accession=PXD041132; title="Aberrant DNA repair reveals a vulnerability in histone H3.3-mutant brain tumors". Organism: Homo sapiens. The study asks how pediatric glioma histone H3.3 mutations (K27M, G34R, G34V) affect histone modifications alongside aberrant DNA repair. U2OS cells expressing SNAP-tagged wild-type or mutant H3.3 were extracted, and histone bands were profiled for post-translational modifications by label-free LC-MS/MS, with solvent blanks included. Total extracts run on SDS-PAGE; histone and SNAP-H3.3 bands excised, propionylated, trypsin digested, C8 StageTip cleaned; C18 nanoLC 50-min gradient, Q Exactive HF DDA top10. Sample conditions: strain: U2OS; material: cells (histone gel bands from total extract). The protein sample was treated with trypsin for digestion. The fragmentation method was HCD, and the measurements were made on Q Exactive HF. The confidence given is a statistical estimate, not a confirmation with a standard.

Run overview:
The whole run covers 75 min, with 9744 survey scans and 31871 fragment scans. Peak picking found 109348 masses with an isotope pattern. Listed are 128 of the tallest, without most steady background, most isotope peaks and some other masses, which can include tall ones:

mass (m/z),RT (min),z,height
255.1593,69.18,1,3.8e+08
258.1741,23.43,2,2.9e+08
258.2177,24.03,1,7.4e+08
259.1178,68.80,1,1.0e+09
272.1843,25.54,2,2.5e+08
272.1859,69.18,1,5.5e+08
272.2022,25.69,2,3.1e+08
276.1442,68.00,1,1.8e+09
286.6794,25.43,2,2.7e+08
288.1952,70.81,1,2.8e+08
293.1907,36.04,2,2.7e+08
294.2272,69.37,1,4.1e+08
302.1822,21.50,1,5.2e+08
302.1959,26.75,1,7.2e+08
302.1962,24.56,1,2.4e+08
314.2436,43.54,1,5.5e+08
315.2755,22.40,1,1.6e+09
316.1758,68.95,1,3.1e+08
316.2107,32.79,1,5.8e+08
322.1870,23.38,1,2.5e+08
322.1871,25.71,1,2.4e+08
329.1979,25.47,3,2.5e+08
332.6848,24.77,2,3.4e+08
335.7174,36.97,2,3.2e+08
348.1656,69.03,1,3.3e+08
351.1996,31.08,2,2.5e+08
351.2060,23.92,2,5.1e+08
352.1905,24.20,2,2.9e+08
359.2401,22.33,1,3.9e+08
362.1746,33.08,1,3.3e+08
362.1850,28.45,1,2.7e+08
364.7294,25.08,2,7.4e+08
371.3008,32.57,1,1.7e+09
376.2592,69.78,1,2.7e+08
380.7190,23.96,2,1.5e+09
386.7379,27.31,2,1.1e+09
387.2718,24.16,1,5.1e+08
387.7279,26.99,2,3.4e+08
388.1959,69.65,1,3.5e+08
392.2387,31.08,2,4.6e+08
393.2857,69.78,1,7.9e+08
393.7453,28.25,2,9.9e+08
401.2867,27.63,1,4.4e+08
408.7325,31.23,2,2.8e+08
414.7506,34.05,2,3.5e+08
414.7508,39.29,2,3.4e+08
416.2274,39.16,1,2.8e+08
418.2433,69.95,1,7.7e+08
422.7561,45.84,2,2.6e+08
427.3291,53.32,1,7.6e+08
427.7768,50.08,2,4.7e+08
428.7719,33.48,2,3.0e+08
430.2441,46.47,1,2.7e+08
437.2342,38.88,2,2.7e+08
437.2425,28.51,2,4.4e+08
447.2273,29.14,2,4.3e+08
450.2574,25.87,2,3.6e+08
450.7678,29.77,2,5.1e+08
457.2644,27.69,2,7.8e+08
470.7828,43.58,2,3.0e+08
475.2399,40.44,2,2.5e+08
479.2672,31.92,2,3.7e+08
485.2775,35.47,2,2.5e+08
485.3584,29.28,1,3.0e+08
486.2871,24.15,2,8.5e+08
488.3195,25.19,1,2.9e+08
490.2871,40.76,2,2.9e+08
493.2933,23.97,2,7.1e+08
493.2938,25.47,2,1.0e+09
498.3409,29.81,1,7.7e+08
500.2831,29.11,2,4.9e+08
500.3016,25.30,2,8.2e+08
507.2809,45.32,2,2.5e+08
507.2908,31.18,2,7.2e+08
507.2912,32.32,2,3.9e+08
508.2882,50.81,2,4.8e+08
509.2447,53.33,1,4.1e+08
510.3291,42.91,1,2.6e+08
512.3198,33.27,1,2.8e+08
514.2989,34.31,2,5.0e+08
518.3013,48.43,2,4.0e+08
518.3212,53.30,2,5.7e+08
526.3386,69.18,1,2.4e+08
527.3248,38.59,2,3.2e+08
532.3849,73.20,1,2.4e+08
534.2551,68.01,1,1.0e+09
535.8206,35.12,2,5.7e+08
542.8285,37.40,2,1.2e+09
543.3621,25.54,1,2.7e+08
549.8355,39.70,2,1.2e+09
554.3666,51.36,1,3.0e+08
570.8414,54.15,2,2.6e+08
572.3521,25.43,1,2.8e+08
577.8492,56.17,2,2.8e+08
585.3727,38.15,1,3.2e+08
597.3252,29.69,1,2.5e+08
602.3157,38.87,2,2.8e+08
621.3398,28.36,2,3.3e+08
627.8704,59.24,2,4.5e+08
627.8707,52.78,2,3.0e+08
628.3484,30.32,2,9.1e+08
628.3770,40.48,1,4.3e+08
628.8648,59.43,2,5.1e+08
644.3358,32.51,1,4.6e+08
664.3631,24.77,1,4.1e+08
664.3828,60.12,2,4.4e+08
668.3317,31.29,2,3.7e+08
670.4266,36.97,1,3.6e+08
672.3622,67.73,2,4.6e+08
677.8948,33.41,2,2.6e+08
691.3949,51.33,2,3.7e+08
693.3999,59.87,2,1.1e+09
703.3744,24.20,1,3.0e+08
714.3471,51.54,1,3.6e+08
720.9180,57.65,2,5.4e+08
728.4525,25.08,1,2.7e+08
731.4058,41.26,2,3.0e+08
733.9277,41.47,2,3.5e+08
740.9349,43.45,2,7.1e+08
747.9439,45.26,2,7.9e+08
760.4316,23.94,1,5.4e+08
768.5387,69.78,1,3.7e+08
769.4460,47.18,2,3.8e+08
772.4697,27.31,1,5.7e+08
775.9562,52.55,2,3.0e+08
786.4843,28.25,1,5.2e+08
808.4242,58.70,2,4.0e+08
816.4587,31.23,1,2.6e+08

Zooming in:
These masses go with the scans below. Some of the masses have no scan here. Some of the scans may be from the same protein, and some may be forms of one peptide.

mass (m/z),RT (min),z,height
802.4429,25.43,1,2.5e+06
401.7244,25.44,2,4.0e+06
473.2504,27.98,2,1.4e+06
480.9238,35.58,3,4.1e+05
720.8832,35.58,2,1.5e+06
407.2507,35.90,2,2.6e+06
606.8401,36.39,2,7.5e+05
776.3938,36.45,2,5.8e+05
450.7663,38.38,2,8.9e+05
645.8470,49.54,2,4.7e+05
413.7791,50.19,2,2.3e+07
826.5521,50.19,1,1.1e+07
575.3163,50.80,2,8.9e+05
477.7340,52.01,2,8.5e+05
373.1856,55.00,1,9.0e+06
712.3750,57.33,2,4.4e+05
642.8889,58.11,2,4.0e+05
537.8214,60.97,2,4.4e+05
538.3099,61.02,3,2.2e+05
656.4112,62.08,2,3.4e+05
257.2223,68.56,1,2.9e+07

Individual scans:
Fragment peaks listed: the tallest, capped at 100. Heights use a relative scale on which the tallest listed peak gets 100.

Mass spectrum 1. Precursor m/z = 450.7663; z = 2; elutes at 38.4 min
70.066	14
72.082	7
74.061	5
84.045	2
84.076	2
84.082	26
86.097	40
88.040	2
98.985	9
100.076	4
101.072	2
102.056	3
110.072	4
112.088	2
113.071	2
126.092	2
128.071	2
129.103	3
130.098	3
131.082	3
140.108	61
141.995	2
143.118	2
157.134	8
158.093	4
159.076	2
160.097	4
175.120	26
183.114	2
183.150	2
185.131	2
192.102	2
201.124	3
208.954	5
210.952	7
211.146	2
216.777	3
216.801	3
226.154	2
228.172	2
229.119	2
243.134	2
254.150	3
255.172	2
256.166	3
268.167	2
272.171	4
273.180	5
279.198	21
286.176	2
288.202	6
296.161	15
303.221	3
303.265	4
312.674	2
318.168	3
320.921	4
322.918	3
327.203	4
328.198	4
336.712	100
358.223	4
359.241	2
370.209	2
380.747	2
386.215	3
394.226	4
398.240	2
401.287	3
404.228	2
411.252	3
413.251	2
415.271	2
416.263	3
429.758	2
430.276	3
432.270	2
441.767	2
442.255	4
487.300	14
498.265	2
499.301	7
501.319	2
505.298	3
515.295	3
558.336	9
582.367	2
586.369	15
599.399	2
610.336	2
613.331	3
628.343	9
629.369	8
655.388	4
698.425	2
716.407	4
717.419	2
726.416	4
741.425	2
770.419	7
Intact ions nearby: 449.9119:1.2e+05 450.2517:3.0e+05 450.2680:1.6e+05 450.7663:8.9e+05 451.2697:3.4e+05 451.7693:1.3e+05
Candidate: K[Propionyl]ASAAQLR
How sure: strong
Lower-ranked matches: none in contention
Protein: NEDD8-conjugating enzyme Ubc12 (UBE2M, P61081)
Matched peaks: y1 175.12 | y2 288.20 | y3 416.26 | y4 487.30 | y5 558.34 | y7 716.41 | b2 256.17 | b6 613.33 | b7 726.42 | y1-NH3 158.09 | y6-NH3 628.34 | a1 157.13 | a2 228.17 | a7 698.43 | precursor-H2O++ 441.77 | precursor-NH3++ 442.26 | immonium Q-NH3 84.05 | immonium L/I 86.10 | immonium Q 101.07 | immonium R-NH3 112.09

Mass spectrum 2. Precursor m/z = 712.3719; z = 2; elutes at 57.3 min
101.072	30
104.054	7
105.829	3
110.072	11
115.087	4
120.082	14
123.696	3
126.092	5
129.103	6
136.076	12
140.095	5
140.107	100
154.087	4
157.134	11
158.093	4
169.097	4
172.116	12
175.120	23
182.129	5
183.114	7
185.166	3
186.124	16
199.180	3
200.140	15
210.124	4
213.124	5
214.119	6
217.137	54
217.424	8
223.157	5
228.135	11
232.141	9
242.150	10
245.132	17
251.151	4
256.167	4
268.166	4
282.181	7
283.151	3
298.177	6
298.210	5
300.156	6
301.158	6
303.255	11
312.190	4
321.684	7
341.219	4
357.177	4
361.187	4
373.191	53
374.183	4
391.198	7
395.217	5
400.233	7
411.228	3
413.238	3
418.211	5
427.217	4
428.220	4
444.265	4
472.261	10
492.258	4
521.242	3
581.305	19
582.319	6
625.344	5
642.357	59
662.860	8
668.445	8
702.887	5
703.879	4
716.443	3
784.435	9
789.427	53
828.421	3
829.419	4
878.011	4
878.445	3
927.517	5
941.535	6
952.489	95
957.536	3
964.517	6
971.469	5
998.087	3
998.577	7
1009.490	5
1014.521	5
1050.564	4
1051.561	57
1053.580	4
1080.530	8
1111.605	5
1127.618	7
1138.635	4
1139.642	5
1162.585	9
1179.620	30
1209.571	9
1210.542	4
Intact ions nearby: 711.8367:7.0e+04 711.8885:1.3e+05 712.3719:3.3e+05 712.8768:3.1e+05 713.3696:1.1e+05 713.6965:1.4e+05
Candidate: MIQVYFPK[Propionyl]EGR
How sure: strong
Lower-ranked matches: none in contention
Protein: Small ribosomal subunit protein mS22 (MRPS22, P82650)
Matched peaks: y1 175.12 | y2 232.14 | y3 361.19 | y5 642.36 | y5++ 321.68 | y6 789.43 | y6++ 395.22 | y7 952.49 | y8 1051.56 | y9 1179.62 | b2 245.13 | b3 373.19 | b4 472.26 | y1-NH3 158.09 | y9-NH3 1162.59 | y9-H2O++ 581.31 | a2 217.14 | a4 444.27 | internal QV-CO 200.14 | internal QV 228.14 | internal IQ 242.15 | internal PK[Propionyl] 282.18 | internal IQV 341.22 | internal QVY 391.20 | internal PK[Propionyl]E 411.23 | immonium Q 101.07 | immonium M 104.05 | immonium F 120.08 | immonium Y 136.08

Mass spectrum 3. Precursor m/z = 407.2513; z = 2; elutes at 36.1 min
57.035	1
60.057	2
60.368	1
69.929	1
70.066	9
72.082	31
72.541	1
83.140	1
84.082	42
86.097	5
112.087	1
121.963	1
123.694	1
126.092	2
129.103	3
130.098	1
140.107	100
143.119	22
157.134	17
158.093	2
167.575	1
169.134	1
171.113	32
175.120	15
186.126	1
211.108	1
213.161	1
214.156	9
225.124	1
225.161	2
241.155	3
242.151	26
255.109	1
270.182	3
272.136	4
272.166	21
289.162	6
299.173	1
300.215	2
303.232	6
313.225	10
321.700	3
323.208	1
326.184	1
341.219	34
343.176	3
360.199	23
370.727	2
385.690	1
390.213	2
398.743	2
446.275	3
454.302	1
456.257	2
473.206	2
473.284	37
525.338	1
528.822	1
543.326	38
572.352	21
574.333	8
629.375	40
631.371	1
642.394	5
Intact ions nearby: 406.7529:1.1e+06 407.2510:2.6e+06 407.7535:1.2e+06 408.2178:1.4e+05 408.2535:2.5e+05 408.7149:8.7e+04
Candidate: K[Propionyl]GVLANR
How sure: moderate
Lower-ranked matches: [Propionyl]-KGVLANR (very weak)
Protein: Dehydrogenase/reductase SDR family member 2, mitochondrial (DHRS2, Q13268)
Matched peaks under the best match: y1 175.12 | y2 289.16 | y3 360.20 | y4 473.28 | y5 572.35 | y6 629.38 | b2 242.15 | b3 341.22 | b4 454.30 | b5 525.34 | y1-NH3 158.09 | y2-NH3 272.14 | y3-NH3 343.18 | y4-NH3 456.26 | b2-NH3 225.12 | b3-H2O 323.21 | a1 157.13 | a2 214.16 | a3 313.23 | internal VL 213.16 | internal GVL 270.18 | internal LAN 299.17 | immonium V 72.08 | immonium L/I 86.10 | immonium R-NH3 112.09

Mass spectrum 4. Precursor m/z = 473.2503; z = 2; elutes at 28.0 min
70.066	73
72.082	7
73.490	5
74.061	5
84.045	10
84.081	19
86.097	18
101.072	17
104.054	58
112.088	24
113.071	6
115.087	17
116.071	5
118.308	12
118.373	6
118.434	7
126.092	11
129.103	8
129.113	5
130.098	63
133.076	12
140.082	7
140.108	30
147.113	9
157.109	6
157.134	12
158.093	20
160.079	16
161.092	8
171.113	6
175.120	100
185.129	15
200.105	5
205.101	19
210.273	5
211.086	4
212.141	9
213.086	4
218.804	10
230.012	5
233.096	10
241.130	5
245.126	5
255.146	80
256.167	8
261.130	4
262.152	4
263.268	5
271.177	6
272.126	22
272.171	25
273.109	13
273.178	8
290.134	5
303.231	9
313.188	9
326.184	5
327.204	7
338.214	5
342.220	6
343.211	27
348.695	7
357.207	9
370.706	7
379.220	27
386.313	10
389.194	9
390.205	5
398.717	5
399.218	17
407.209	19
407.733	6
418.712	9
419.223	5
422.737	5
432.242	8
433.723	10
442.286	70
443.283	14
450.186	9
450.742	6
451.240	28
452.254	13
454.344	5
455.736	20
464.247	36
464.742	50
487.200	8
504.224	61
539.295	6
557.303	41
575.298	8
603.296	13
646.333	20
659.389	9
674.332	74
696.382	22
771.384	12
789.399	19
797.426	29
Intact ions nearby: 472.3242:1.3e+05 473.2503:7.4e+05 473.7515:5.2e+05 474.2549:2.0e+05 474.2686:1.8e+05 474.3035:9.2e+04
Candidate: MTRDVAPR
How sure: very strong
Lower-ranked matches: none in contention
Protein: Tryptophan--tRNA ligase, cytoplasmic (WARS1, P23381)
Matched peaks: y1 175.12 | y2 272.17 | y3 343.21 | y4 442.29 | y5 557.30 | y6++ 357.21 | y7++ 407.73 | b2 233.10 | b3 389.19 | b4 504.22 | b5 603.30 | b6 674.33 | b7 771.38 | y1-H2O 157.11 | y1-NH3 158.09 | y2-NH3 255.15 | y3-NH3 326.18 | y5-H2O 539.30 | y6-NH3 696.38 | y6-NH3++ 348.70 | y7-NH3 797.43 | y7-NH3++ 399.22 | b4-NH3 487.20 | a2 205.10 | a5 575.30 | a6 646.33 | precursor-H2O++ 464.25 | precursor-NH3++ 464.74 | internal VA 171.11 | immonium P 70.07 | immonium V 72.08 | immonium T 74.06 | immonium M 104.05 | immonium R-NH3 112.09 | immonium R 129.11

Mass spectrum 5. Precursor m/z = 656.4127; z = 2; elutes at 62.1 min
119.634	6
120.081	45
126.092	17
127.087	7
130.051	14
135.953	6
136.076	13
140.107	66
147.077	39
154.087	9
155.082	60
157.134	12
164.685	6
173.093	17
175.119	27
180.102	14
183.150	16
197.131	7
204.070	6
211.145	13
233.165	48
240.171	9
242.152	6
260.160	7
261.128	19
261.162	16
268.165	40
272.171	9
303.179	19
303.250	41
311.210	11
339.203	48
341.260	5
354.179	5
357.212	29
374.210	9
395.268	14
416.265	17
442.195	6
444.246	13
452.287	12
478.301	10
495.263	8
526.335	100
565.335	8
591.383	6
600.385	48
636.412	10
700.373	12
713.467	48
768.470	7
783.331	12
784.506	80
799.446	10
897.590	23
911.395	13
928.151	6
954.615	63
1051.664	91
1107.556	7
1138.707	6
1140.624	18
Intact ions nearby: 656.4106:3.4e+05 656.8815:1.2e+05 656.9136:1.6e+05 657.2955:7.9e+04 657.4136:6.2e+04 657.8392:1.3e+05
Candidate: LFPGLAIK[Propionyl]IQR
How sure: strong
Lower-ranked matches: none in contention
Protein: Kinesin-like protein KIF2C (KIF2C, Q99661)
Matched peaks: y1 175.12 | y2 303.18 | y3 416.27 | y4 600.39 | y5 713.47 | y6 784.51 | y7 897.59 | y8 954.62 | y9 1051.66 | y9++ 526.34 | b2 261.16 | a2 233.17 | internal PG-CO 127.09 | internal PG 155.08 | internal IQ 242.15 | internal PGL 268.17 | internal PGLA 339.20 | internal PGLAI 452.29 | internal PGLAIK[Propionyl] 636.41 | immonium F 120.08

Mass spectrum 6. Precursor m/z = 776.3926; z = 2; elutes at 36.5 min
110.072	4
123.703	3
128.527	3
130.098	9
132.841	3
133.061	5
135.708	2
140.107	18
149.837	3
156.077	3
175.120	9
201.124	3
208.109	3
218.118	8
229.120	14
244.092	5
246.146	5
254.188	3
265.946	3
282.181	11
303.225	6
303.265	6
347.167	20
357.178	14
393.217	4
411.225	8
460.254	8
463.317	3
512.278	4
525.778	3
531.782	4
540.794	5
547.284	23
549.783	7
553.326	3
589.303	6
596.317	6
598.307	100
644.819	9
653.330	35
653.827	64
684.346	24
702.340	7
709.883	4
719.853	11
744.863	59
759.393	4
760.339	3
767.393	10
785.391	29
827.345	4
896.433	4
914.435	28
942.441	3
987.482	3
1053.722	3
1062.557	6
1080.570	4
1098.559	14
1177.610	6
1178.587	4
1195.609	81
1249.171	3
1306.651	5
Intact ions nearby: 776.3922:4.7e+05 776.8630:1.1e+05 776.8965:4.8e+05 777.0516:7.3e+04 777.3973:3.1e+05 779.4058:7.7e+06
Candidate: IDQPK[Propionyl]ETHSIGRD
How sure: strong
Lower-ranked matches: none in contention
Protein: Ester hydrolase C11orf54 (C11orf54, Q9H0W9)
Matched peaks: y3 347.17 | y4 460.25 | y5 547.28 | y6 684.35 | y7 785.39 | y8 914.44 | y9 1098.56 | y9++ 549.78 | y10 1195.61 | y10++ 598.31 | y12++ 719.85 | b2 229.12 | b3 357.18 | b6 767.39 | b12++ 709.88 | y8-H2O 896.43 | y10-H2O 1177.61 | y10-NH3 1178.59 | y10-H2O++ 589.30 | y11-NH3 1306.65 | y11-H2O++ 653.33 | y11-NH3++ 653.83 | b8-H2O 987.48 | a2 201.12 | internal DQ 244.09 | internal PK[Propionyl]-CO 254.19 | internal PK[Propionyl] 282.18 | internal PK[Propionyl]E-H2O 393.22 | internal PK[Propionyl]E 411.23 | immonium H 110.07

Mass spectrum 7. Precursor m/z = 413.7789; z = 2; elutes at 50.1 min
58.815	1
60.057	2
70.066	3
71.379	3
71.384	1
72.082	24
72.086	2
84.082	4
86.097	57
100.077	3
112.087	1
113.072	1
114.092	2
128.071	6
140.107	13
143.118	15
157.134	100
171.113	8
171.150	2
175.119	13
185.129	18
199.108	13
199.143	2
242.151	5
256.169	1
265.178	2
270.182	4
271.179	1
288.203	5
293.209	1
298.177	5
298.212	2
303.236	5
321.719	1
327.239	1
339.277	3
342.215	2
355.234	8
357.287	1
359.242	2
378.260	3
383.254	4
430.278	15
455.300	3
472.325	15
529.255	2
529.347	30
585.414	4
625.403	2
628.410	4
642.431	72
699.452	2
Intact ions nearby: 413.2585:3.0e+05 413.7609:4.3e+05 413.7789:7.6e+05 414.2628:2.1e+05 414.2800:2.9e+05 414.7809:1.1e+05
Candidate: ALGILK[Propionyl]R
How sure: strong
Lower-ranked matches: none in contention
Protein: ATP-dependent DNA helicase Q1 (RECQL, P46063)
Matched peaks: y1 175.12 | y2 359.24 | y3 472.33 | y4 585.41 | y4++ 293.21 | y5 642.43 | y5++ 321.72 | y6++ 378.26 | b2 185.13 | b3 242.15 | b4 355.23 | y2-NH3 342.22 | y3-NH3 455.30 | y5-NH3 625.40 | a2 157.13 | a4 327.24 | internal LG-CO 143.12 | internal LG 171.11 | internal LK[Propionyl] 298.21 | immonium L/I 86.10 | immonium R-NH3 112.09

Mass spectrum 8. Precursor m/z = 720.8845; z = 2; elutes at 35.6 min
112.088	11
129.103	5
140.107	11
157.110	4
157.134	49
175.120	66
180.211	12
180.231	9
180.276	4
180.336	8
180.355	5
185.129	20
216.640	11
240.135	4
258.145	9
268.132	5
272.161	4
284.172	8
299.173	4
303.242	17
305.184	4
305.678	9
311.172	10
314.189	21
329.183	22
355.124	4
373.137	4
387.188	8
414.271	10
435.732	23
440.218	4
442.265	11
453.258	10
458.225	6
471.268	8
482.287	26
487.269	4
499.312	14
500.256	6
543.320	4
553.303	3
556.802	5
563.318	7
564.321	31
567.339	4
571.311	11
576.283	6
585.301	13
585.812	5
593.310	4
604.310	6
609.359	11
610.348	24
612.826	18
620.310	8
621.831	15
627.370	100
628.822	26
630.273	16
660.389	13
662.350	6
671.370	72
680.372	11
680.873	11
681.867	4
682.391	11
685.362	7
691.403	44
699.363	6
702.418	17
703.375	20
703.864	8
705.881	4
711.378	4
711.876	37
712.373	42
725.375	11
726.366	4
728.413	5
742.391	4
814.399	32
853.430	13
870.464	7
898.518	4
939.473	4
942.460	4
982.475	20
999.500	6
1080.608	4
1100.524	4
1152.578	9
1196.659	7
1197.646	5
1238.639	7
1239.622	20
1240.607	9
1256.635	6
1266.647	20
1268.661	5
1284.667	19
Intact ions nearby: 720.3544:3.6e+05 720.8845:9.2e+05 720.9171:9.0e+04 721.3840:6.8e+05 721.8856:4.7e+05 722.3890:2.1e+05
Candidate: AISGLEQDQPARR
How sure: very strong
Lower-ranked matches: none in contention
Protein: Zinc finger protein ZPR1 (ZPR1, O75312)
Matched peaks: y1 175.12 | y4 499.31 | y5 627.37 | y6 742.39 | y7 870.46 | y7++ 435.73 | y8 999.50 | y8++ 500.26 | y9++ 556.80 | y10++ 585.30 | y11 1256.64 | y11++ 628.82 | y12++ 685.36 | b2 185.13 | b3 272.16 | b4 329.18 | b5 442.27 | b6 571.31 | b7 699.36 | b8 814.40 | b9 942.46 | b12 1266.65 | y1-H2O 157.11 | y2-NH3 314.19 | y4-NH3 482.29 | y5-NH3 610.35 | y6-NH3 725.38 | y7-NH3 853.43 | y8-NH3 982.48 | y10-NH3 1152.58 | y11-H2O 1238.64 | y11-NH3 1239.62 | y11-NH3++ 620.31 | b4-H2O 311.17 | b6-H2O 553.30 | a2 157.13 | a5 414.27 | a7 671.37 | precursor-H2O++ 711.88 | precursor-NH3++ 712.37 | internal ISG-H2O 240.14 | internal ISG 258.15 | internal EQD-H2O 355.12 | internal EQD 373.14 | internal SGLE 387.19 | internal QPAR 453.26 | immonium R-NH3 112.09

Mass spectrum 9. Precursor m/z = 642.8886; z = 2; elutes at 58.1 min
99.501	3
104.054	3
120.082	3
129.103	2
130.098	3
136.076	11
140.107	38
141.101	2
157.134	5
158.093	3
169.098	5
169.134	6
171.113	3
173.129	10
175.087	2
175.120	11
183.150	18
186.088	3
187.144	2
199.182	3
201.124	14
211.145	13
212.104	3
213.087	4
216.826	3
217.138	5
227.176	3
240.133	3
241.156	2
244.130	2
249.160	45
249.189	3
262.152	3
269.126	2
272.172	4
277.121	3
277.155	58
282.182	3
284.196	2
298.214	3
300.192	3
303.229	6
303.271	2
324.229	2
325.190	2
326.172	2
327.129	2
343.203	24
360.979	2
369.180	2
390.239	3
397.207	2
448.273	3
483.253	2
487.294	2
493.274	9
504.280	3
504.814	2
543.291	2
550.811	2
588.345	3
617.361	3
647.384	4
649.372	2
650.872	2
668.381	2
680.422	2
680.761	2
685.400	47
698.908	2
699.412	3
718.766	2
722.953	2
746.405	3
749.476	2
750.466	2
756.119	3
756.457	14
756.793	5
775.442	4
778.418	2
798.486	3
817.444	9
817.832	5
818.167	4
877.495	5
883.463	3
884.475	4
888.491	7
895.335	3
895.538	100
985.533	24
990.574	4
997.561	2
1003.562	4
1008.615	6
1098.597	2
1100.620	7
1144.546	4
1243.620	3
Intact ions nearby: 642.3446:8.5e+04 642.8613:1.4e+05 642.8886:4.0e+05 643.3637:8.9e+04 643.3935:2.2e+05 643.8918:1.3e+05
Candidate: IYIPLPTAK[Propionyl]GR
How sure: strong
Lower-ranked matches: none in contention
Protein: Katanin p60 ATPase-containing subunit A-like 1 (KATNAL1, Q9BW62)
Matched peaks: y1 175.12 | y5 588.35 | y6 685.40 | y6++ 343.20 | y8 895.54 | y8++ 448.27 | y9 1008.62 | y9++ 504.81 | b2 277.16 | b3 390.24 | b4 487.29 | b7 798.49 | y1-NH3 158.09 | y6-NH3 668.38 | a2 249.16 | internal IP-CO 183.15 | internal IP 211.15 | internal IPL 324.23 | immonium Y 136.08

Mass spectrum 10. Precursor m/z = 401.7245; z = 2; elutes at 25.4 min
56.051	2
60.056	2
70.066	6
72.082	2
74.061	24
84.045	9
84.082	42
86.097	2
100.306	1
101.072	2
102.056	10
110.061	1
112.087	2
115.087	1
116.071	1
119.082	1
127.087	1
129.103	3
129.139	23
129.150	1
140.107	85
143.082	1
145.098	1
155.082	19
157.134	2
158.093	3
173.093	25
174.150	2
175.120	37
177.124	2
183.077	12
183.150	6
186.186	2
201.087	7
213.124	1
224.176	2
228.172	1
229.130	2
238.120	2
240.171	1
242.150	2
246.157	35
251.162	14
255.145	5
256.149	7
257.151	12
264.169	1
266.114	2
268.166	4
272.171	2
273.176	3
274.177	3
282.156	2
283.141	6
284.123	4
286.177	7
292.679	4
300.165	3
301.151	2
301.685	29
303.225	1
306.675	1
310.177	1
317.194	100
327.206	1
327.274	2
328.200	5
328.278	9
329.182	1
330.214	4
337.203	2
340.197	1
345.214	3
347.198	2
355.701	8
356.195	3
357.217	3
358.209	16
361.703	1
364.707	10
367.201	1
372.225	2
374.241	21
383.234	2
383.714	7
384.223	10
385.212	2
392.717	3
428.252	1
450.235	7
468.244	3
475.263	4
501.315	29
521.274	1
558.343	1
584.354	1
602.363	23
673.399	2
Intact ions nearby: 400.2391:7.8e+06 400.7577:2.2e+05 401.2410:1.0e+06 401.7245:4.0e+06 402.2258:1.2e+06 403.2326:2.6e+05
Candidate: EATK[Propionyl]AAR
How sure: strong
Lower-ranked matches: none in contention
Protein: T-complex protein 1 subunit beta (CCT2, P78371)
Matched peaks: y1 175.12 | y2 246.16 | y3 317.19 | y4 501.32 | y4++ 251.16 | y5 602.36 | y5++ 301.69 | y6 673.40 | y6++ 337.20 | b2 201.09 | y1-NH3 158.09 | y2-NH3 229.13 | y3-NH3 300.17 | y5-H2O 584.35 | y5-H2O++ 292.68 | y6-H2O++ 328.20 | b2-H2O 183.08 | b3-H2O 284.12 | b4-H2O 468.24 | a1 102.06 | a2 173.09 | precursor-H2O++ 392.72 | internal AA-CO 115.09 | internal AA 143.08 | internal TK[Propionyl]-H2O 268.17 | internal TK[Propionyl] 286.18 | internal K[Propionyl]AA 327.21 | internal ATK[Propionyl] 357.22 | internal ATK[Propionyl]A 428.25 | immonium T 74.06 | immonium E-H2O 84.05 | immonium R-NH3 112.09

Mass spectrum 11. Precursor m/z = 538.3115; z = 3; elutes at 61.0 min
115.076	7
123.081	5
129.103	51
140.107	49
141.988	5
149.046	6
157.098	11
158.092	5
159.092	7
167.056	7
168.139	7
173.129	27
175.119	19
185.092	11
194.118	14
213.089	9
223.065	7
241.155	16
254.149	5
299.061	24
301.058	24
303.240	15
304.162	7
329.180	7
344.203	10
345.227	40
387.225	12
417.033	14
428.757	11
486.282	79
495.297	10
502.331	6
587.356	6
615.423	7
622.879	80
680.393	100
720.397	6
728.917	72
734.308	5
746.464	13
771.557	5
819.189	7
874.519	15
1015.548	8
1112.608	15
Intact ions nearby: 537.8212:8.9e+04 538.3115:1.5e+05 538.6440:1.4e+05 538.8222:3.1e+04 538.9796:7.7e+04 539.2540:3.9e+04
Candidate: GVPDAK[Propionyl]IRIFDLGR
How sure: strong
Lower-ranked matches: none in contention
Protein: Ribosomal protein uL16-like (RPL10L, Q96L21) (or a close relative)
Matched peaks: y1 175.12 | y3 345.23 | y5++ 304.16 | y6 720.40 | y8++ 495.30 | y9++ 587.36 | y10++ 622.88 | y11++ 680.39 | y12++ 728.92 | y12+++ 486.28 | b2 157.10 | b3 254.15 | y1-NH3 158.09 | a2 129.10 | internal PD-CO 185.09 | internal PD 213.09

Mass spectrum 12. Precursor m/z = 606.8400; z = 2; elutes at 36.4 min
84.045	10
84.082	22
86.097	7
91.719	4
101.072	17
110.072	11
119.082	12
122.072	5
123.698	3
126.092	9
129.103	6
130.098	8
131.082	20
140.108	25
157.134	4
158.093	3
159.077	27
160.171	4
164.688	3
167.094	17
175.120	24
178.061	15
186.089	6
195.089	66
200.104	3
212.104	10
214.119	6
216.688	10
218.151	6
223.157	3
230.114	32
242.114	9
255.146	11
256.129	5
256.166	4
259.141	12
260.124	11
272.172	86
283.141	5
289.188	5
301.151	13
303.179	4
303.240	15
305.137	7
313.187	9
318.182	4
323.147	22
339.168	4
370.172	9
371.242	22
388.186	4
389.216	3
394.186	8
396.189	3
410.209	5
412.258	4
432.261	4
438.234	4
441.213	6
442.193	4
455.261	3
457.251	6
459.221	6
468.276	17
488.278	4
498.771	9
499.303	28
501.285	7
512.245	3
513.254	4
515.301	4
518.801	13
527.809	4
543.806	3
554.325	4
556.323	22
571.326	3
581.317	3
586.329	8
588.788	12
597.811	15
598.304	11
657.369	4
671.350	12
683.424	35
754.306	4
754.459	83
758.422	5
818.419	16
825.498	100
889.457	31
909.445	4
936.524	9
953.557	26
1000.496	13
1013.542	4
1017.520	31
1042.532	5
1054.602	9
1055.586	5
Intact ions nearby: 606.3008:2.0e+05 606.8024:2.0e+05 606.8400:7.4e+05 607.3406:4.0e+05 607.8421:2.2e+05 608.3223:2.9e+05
Candidate: SATQAAK[Propionyl]QVPR
How sure: strong
Lower-ranked matches: none in contention
Protein: Disks large-associated protein 5 (DLGAP5, Q15398)
Matched peaks: y1 175.12 | y2 272.17 | y3 371.24 | y4 499.30 | y5 683.42 | y6 754.46 | y7 825.50 | y8 953.56 | y9 1054.60 | y9++ 527.81 | b2 159.08 | b3 260.12 | b4 388.19 | b5 459.22 | y1-NH3 158.09 | y2-NH3 255.15 | y8-NH3 936.52 | y9-H2O++ 518.80 | y10-H2O++ 554.33 | b3-H2O 242.11 | b4-H2O 370.17 | b5-H2O 441.21 | b5-NH3 442.19 | b6-H2O 512.25 | a2 131.08 | internal QA 200.10 | internal TQ-H2O 212.10 | internal TQ 230.11 | internal AK[Propionyl] 256.17 | internal ATQ-H2O 283.14 | internal ATQ 301.15 | internal K[Propionyl]Q 313.19 | internal K[Propionyl]QV 412.26 | internal QAAK[Propionyl] 455.26 | immonium Q-NH3 84.05 | immonium Q 101.07

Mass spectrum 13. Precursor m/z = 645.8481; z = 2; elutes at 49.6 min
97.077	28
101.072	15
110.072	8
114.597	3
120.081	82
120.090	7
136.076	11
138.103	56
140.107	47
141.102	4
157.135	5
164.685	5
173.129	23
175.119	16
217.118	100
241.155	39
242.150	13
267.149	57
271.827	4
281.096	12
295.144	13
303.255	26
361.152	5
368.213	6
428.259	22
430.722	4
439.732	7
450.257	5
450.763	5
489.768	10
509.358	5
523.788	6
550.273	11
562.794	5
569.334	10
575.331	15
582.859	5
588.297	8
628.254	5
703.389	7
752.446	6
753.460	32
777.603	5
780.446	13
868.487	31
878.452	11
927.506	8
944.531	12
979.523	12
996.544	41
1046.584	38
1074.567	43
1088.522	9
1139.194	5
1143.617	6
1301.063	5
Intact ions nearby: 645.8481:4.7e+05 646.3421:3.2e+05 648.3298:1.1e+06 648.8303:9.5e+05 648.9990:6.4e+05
Candidate: FFQDK[Propionyl]RPVPT
How sure: strong
Lower-ranked matches: none in contention
Protein: Transmembrane emp24 domain-containing protein 1 (TMED1, Q13445)
Matched peaks: y2 217.12 | y5 569.33 | y6 753.46 | y7 868.49 | y8 996.54 | y9 1143.62 | b2 295.14 | b6 878.45 | b6++ 439.73 | b8 1074.57 | y8-NH3 979.52 | y8-H2O++ 489.77 | b6-H2O++ 430.72 | a2 267.15 | a8 1046.58 | immonium Q 101.07 | immonium F 120.08

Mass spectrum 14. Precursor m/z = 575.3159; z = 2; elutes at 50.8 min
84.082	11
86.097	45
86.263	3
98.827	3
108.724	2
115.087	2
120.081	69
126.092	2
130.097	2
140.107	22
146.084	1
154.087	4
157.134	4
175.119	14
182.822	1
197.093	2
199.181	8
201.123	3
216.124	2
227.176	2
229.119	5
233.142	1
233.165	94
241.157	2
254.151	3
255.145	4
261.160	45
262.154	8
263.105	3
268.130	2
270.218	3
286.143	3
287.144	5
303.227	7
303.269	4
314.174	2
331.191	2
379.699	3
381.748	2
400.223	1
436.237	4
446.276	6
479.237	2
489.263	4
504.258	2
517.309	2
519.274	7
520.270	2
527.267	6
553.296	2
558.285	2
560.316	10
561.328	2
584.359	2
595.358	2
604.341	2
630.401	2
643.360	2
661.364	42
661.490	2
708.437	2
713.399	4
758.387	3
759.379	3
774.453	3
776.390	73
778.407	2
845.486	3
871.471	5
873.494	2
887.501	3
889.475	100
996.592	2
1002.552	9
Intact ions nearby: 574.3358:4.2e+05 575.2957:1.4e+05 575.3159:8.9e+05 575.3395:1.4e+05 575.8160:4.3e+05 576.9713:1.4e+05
Candidate: FLLDTNK[Propionyl]SR
How sure: strong
Lower-ranked matches: none in contention
Protein: DNA replication licensing factor MCM6 (MCM6, Q14566)
Matched peaks: y1 175.12 | y2 262.15 | y3 446.28 | y4 560.32 | y5 661.36 | y6 776.39 | y7 889.48 | y8 1002.55 | b2 261.16 | y6-H2O 758.39 | a2 233.17 | internal LL-CO 199.18 | internal LD-CO 201.12 | internal LL 227.18 | internal LD 229.12 | immonium L/I 86.10 | immonium F 120.08

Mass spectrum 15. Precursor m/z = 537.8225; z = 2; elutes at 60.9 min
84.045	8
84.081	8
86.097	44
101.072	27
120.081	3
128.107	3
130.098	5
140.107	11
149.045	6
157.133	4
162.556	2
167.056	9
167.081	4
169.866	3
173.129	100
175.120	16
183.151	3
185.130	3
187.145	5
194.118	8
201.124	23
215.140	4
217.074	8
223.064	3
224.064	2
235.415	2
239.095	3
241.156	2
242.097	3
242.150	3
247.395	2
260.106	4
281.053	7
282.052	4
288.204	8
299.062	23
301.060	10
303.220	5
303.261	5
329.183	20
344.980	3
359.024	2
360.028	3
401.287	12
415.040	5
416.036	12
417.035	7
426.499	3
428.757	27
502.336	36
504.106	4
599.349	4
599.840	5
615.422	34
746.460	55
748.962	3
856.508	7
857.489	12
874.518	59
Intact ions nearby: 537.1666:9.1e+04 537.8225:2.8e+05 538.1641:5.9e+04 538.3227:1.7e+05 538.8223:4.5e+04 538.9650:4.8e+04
Candidate: SIQMLTLLR
How sure: very strong
Lower-ranked matches: none in contention
Protein: Transmembrane emp24 domain-containing protein 1 (TMED1, Q13445)
Matched peaks: y1 175.12 | y2 288.20 | y3 401.29 | y4 502.34 | y5 615.42 | y6 746.46 | y7 874.52 | b2 201.12 | b3 329.18 | y7-H2O 856.51 | y7-NH3 857.49 | y7-H2O++ 428.76 | a2 173.13 | internal LT-CO 187.15 | internal LT 215.14 | internal IQ 242.15 | internal QM 260.11 | immonium Q-NH3 84.05 | immonium L/I 86.10 | immonium Q 101.07

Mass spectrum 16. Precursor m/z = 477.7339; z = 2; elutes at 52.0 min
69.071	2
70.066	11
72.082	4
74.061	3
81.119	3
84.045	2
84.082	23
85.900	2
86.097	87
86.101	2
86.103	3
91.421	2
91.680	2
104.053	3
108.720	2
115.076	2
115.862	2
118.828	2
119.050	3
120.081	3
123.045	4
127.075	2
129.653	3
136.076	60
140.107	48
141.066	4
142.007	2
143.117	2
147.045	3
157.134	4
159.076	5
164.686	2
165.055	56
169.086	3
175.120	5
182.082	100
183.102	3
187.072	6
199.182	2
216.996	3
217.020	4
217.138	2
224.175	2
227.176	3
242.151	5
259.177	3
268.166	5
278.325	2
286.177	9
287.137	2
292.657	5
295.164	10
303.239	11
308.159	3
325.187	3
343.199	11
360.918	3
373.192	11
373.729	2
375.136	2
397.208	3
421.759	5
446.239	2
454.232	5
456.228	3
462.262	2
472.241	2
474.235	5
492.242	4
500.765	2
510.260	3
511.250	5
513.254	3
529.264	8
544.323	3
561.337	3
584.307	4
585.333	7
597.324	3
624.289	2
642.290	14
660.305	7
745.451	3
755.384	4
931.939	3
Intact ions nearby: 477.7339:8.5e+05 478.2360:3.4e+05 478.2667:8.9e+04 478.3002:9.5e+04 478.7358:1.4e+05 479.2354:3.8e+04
Candidate: GETK[Propionyl]GMIY
How sure: strong
Lower-ranked matches: none in contention
Protein: Proteasome activator complex subunit 1 (PSME1, Q06323)
Matched peaks: y1 182.08 | y2 295.16 | b2 187.07 | b4 472.24 | b5 529.26 | b6 660.31 | b4-H2O 454.23 | b5-H2O 511.25 | b6-H2O 642.29 | b7-H2O 755.38 | a2 159.08 | internal K[Propionyl]G 242.15 | internal TK[Propionyl]-H2O 268.17 | internal TK[Propionyl] 286.18 | internal TK[Propionyl]G-H2O 325.19 | internal TK[Propionyl]G 343.20 | internal K[Propionyl]GM 373.19 | internal TK[Propionyl]GM 474.24 | immonium T 74.06 | immonium E-H2O 84.05 | immonium L/I 86.10 | immonium M 104.05 | immonium Y 136.08

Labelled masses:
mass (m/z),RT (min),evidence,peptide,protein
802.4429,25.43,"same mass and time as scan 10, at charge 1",EATK[Propionyl]AAR,CCT2
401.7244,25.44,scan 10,EATK[Propionyl]AAR,CCT2
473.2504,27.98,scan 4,MTRDVAPR,WARS1
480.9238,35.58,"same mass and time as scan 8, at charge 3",AISGLEQDQPARR,ZPR1
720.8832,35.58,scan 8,AISGLEQDQPARR,ZPR1
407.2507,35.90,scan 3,K[Propionyl]GVLANR (site uncertain),DHRS2
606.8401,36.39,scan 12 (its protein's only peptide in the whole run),SATQAAK[Propionyl]QVPR,DLGAP5 (rests on one peptide)
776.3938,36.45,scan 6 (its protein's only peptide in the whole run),IDQPK[Propionyl]ETHSIGRD,C11orf54 (rests on one peptide)
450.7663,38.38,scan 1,K[Propionyl]ASAAQLR,UBE2M
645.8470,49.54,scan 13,FFQDK[Propionyl]RPVPT,TMED1
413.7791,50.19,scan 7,ALGILK[Propionyl]R,RECQL
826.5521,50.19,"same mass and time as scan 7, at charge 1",ALGILK[Propionyl]R,RECQL
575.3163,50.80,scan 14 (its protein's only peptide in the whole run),FLLDTNK[Propionyl]SR,MCM6 (rests on one peptide)
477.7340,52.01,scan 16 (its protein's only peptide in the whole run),GETK[Propionyl]GMIY,PSME1 (rests on one peptide)
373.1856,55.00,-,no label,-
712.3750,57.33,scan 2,MIQVYFPK[Propionyl]EGR,MRPS22
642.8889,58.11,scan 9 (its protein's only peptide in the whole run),IYIPLPTAK[Propionyl]GR,KATNAL1 (rests on one peptide)
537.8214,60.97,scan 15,SIQMLTLLR,TMED1
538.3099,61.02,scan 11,GVPDAK[Propionyl]IRIFDLGR,RPL10L (or a close relative)
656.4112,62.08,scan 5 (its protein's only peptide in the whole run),LFPGLAIK[Propionyl]IQR,KIF2C (rests on one peptide)
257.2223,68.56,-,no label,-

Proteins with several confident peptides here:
- Scans 13 and 15: 2 peptides of Transmembrane emp24 domain-containing protein 1 (TMED1, Q13445). These scans cover residues 168-176 and 218-227 of its 227 residues.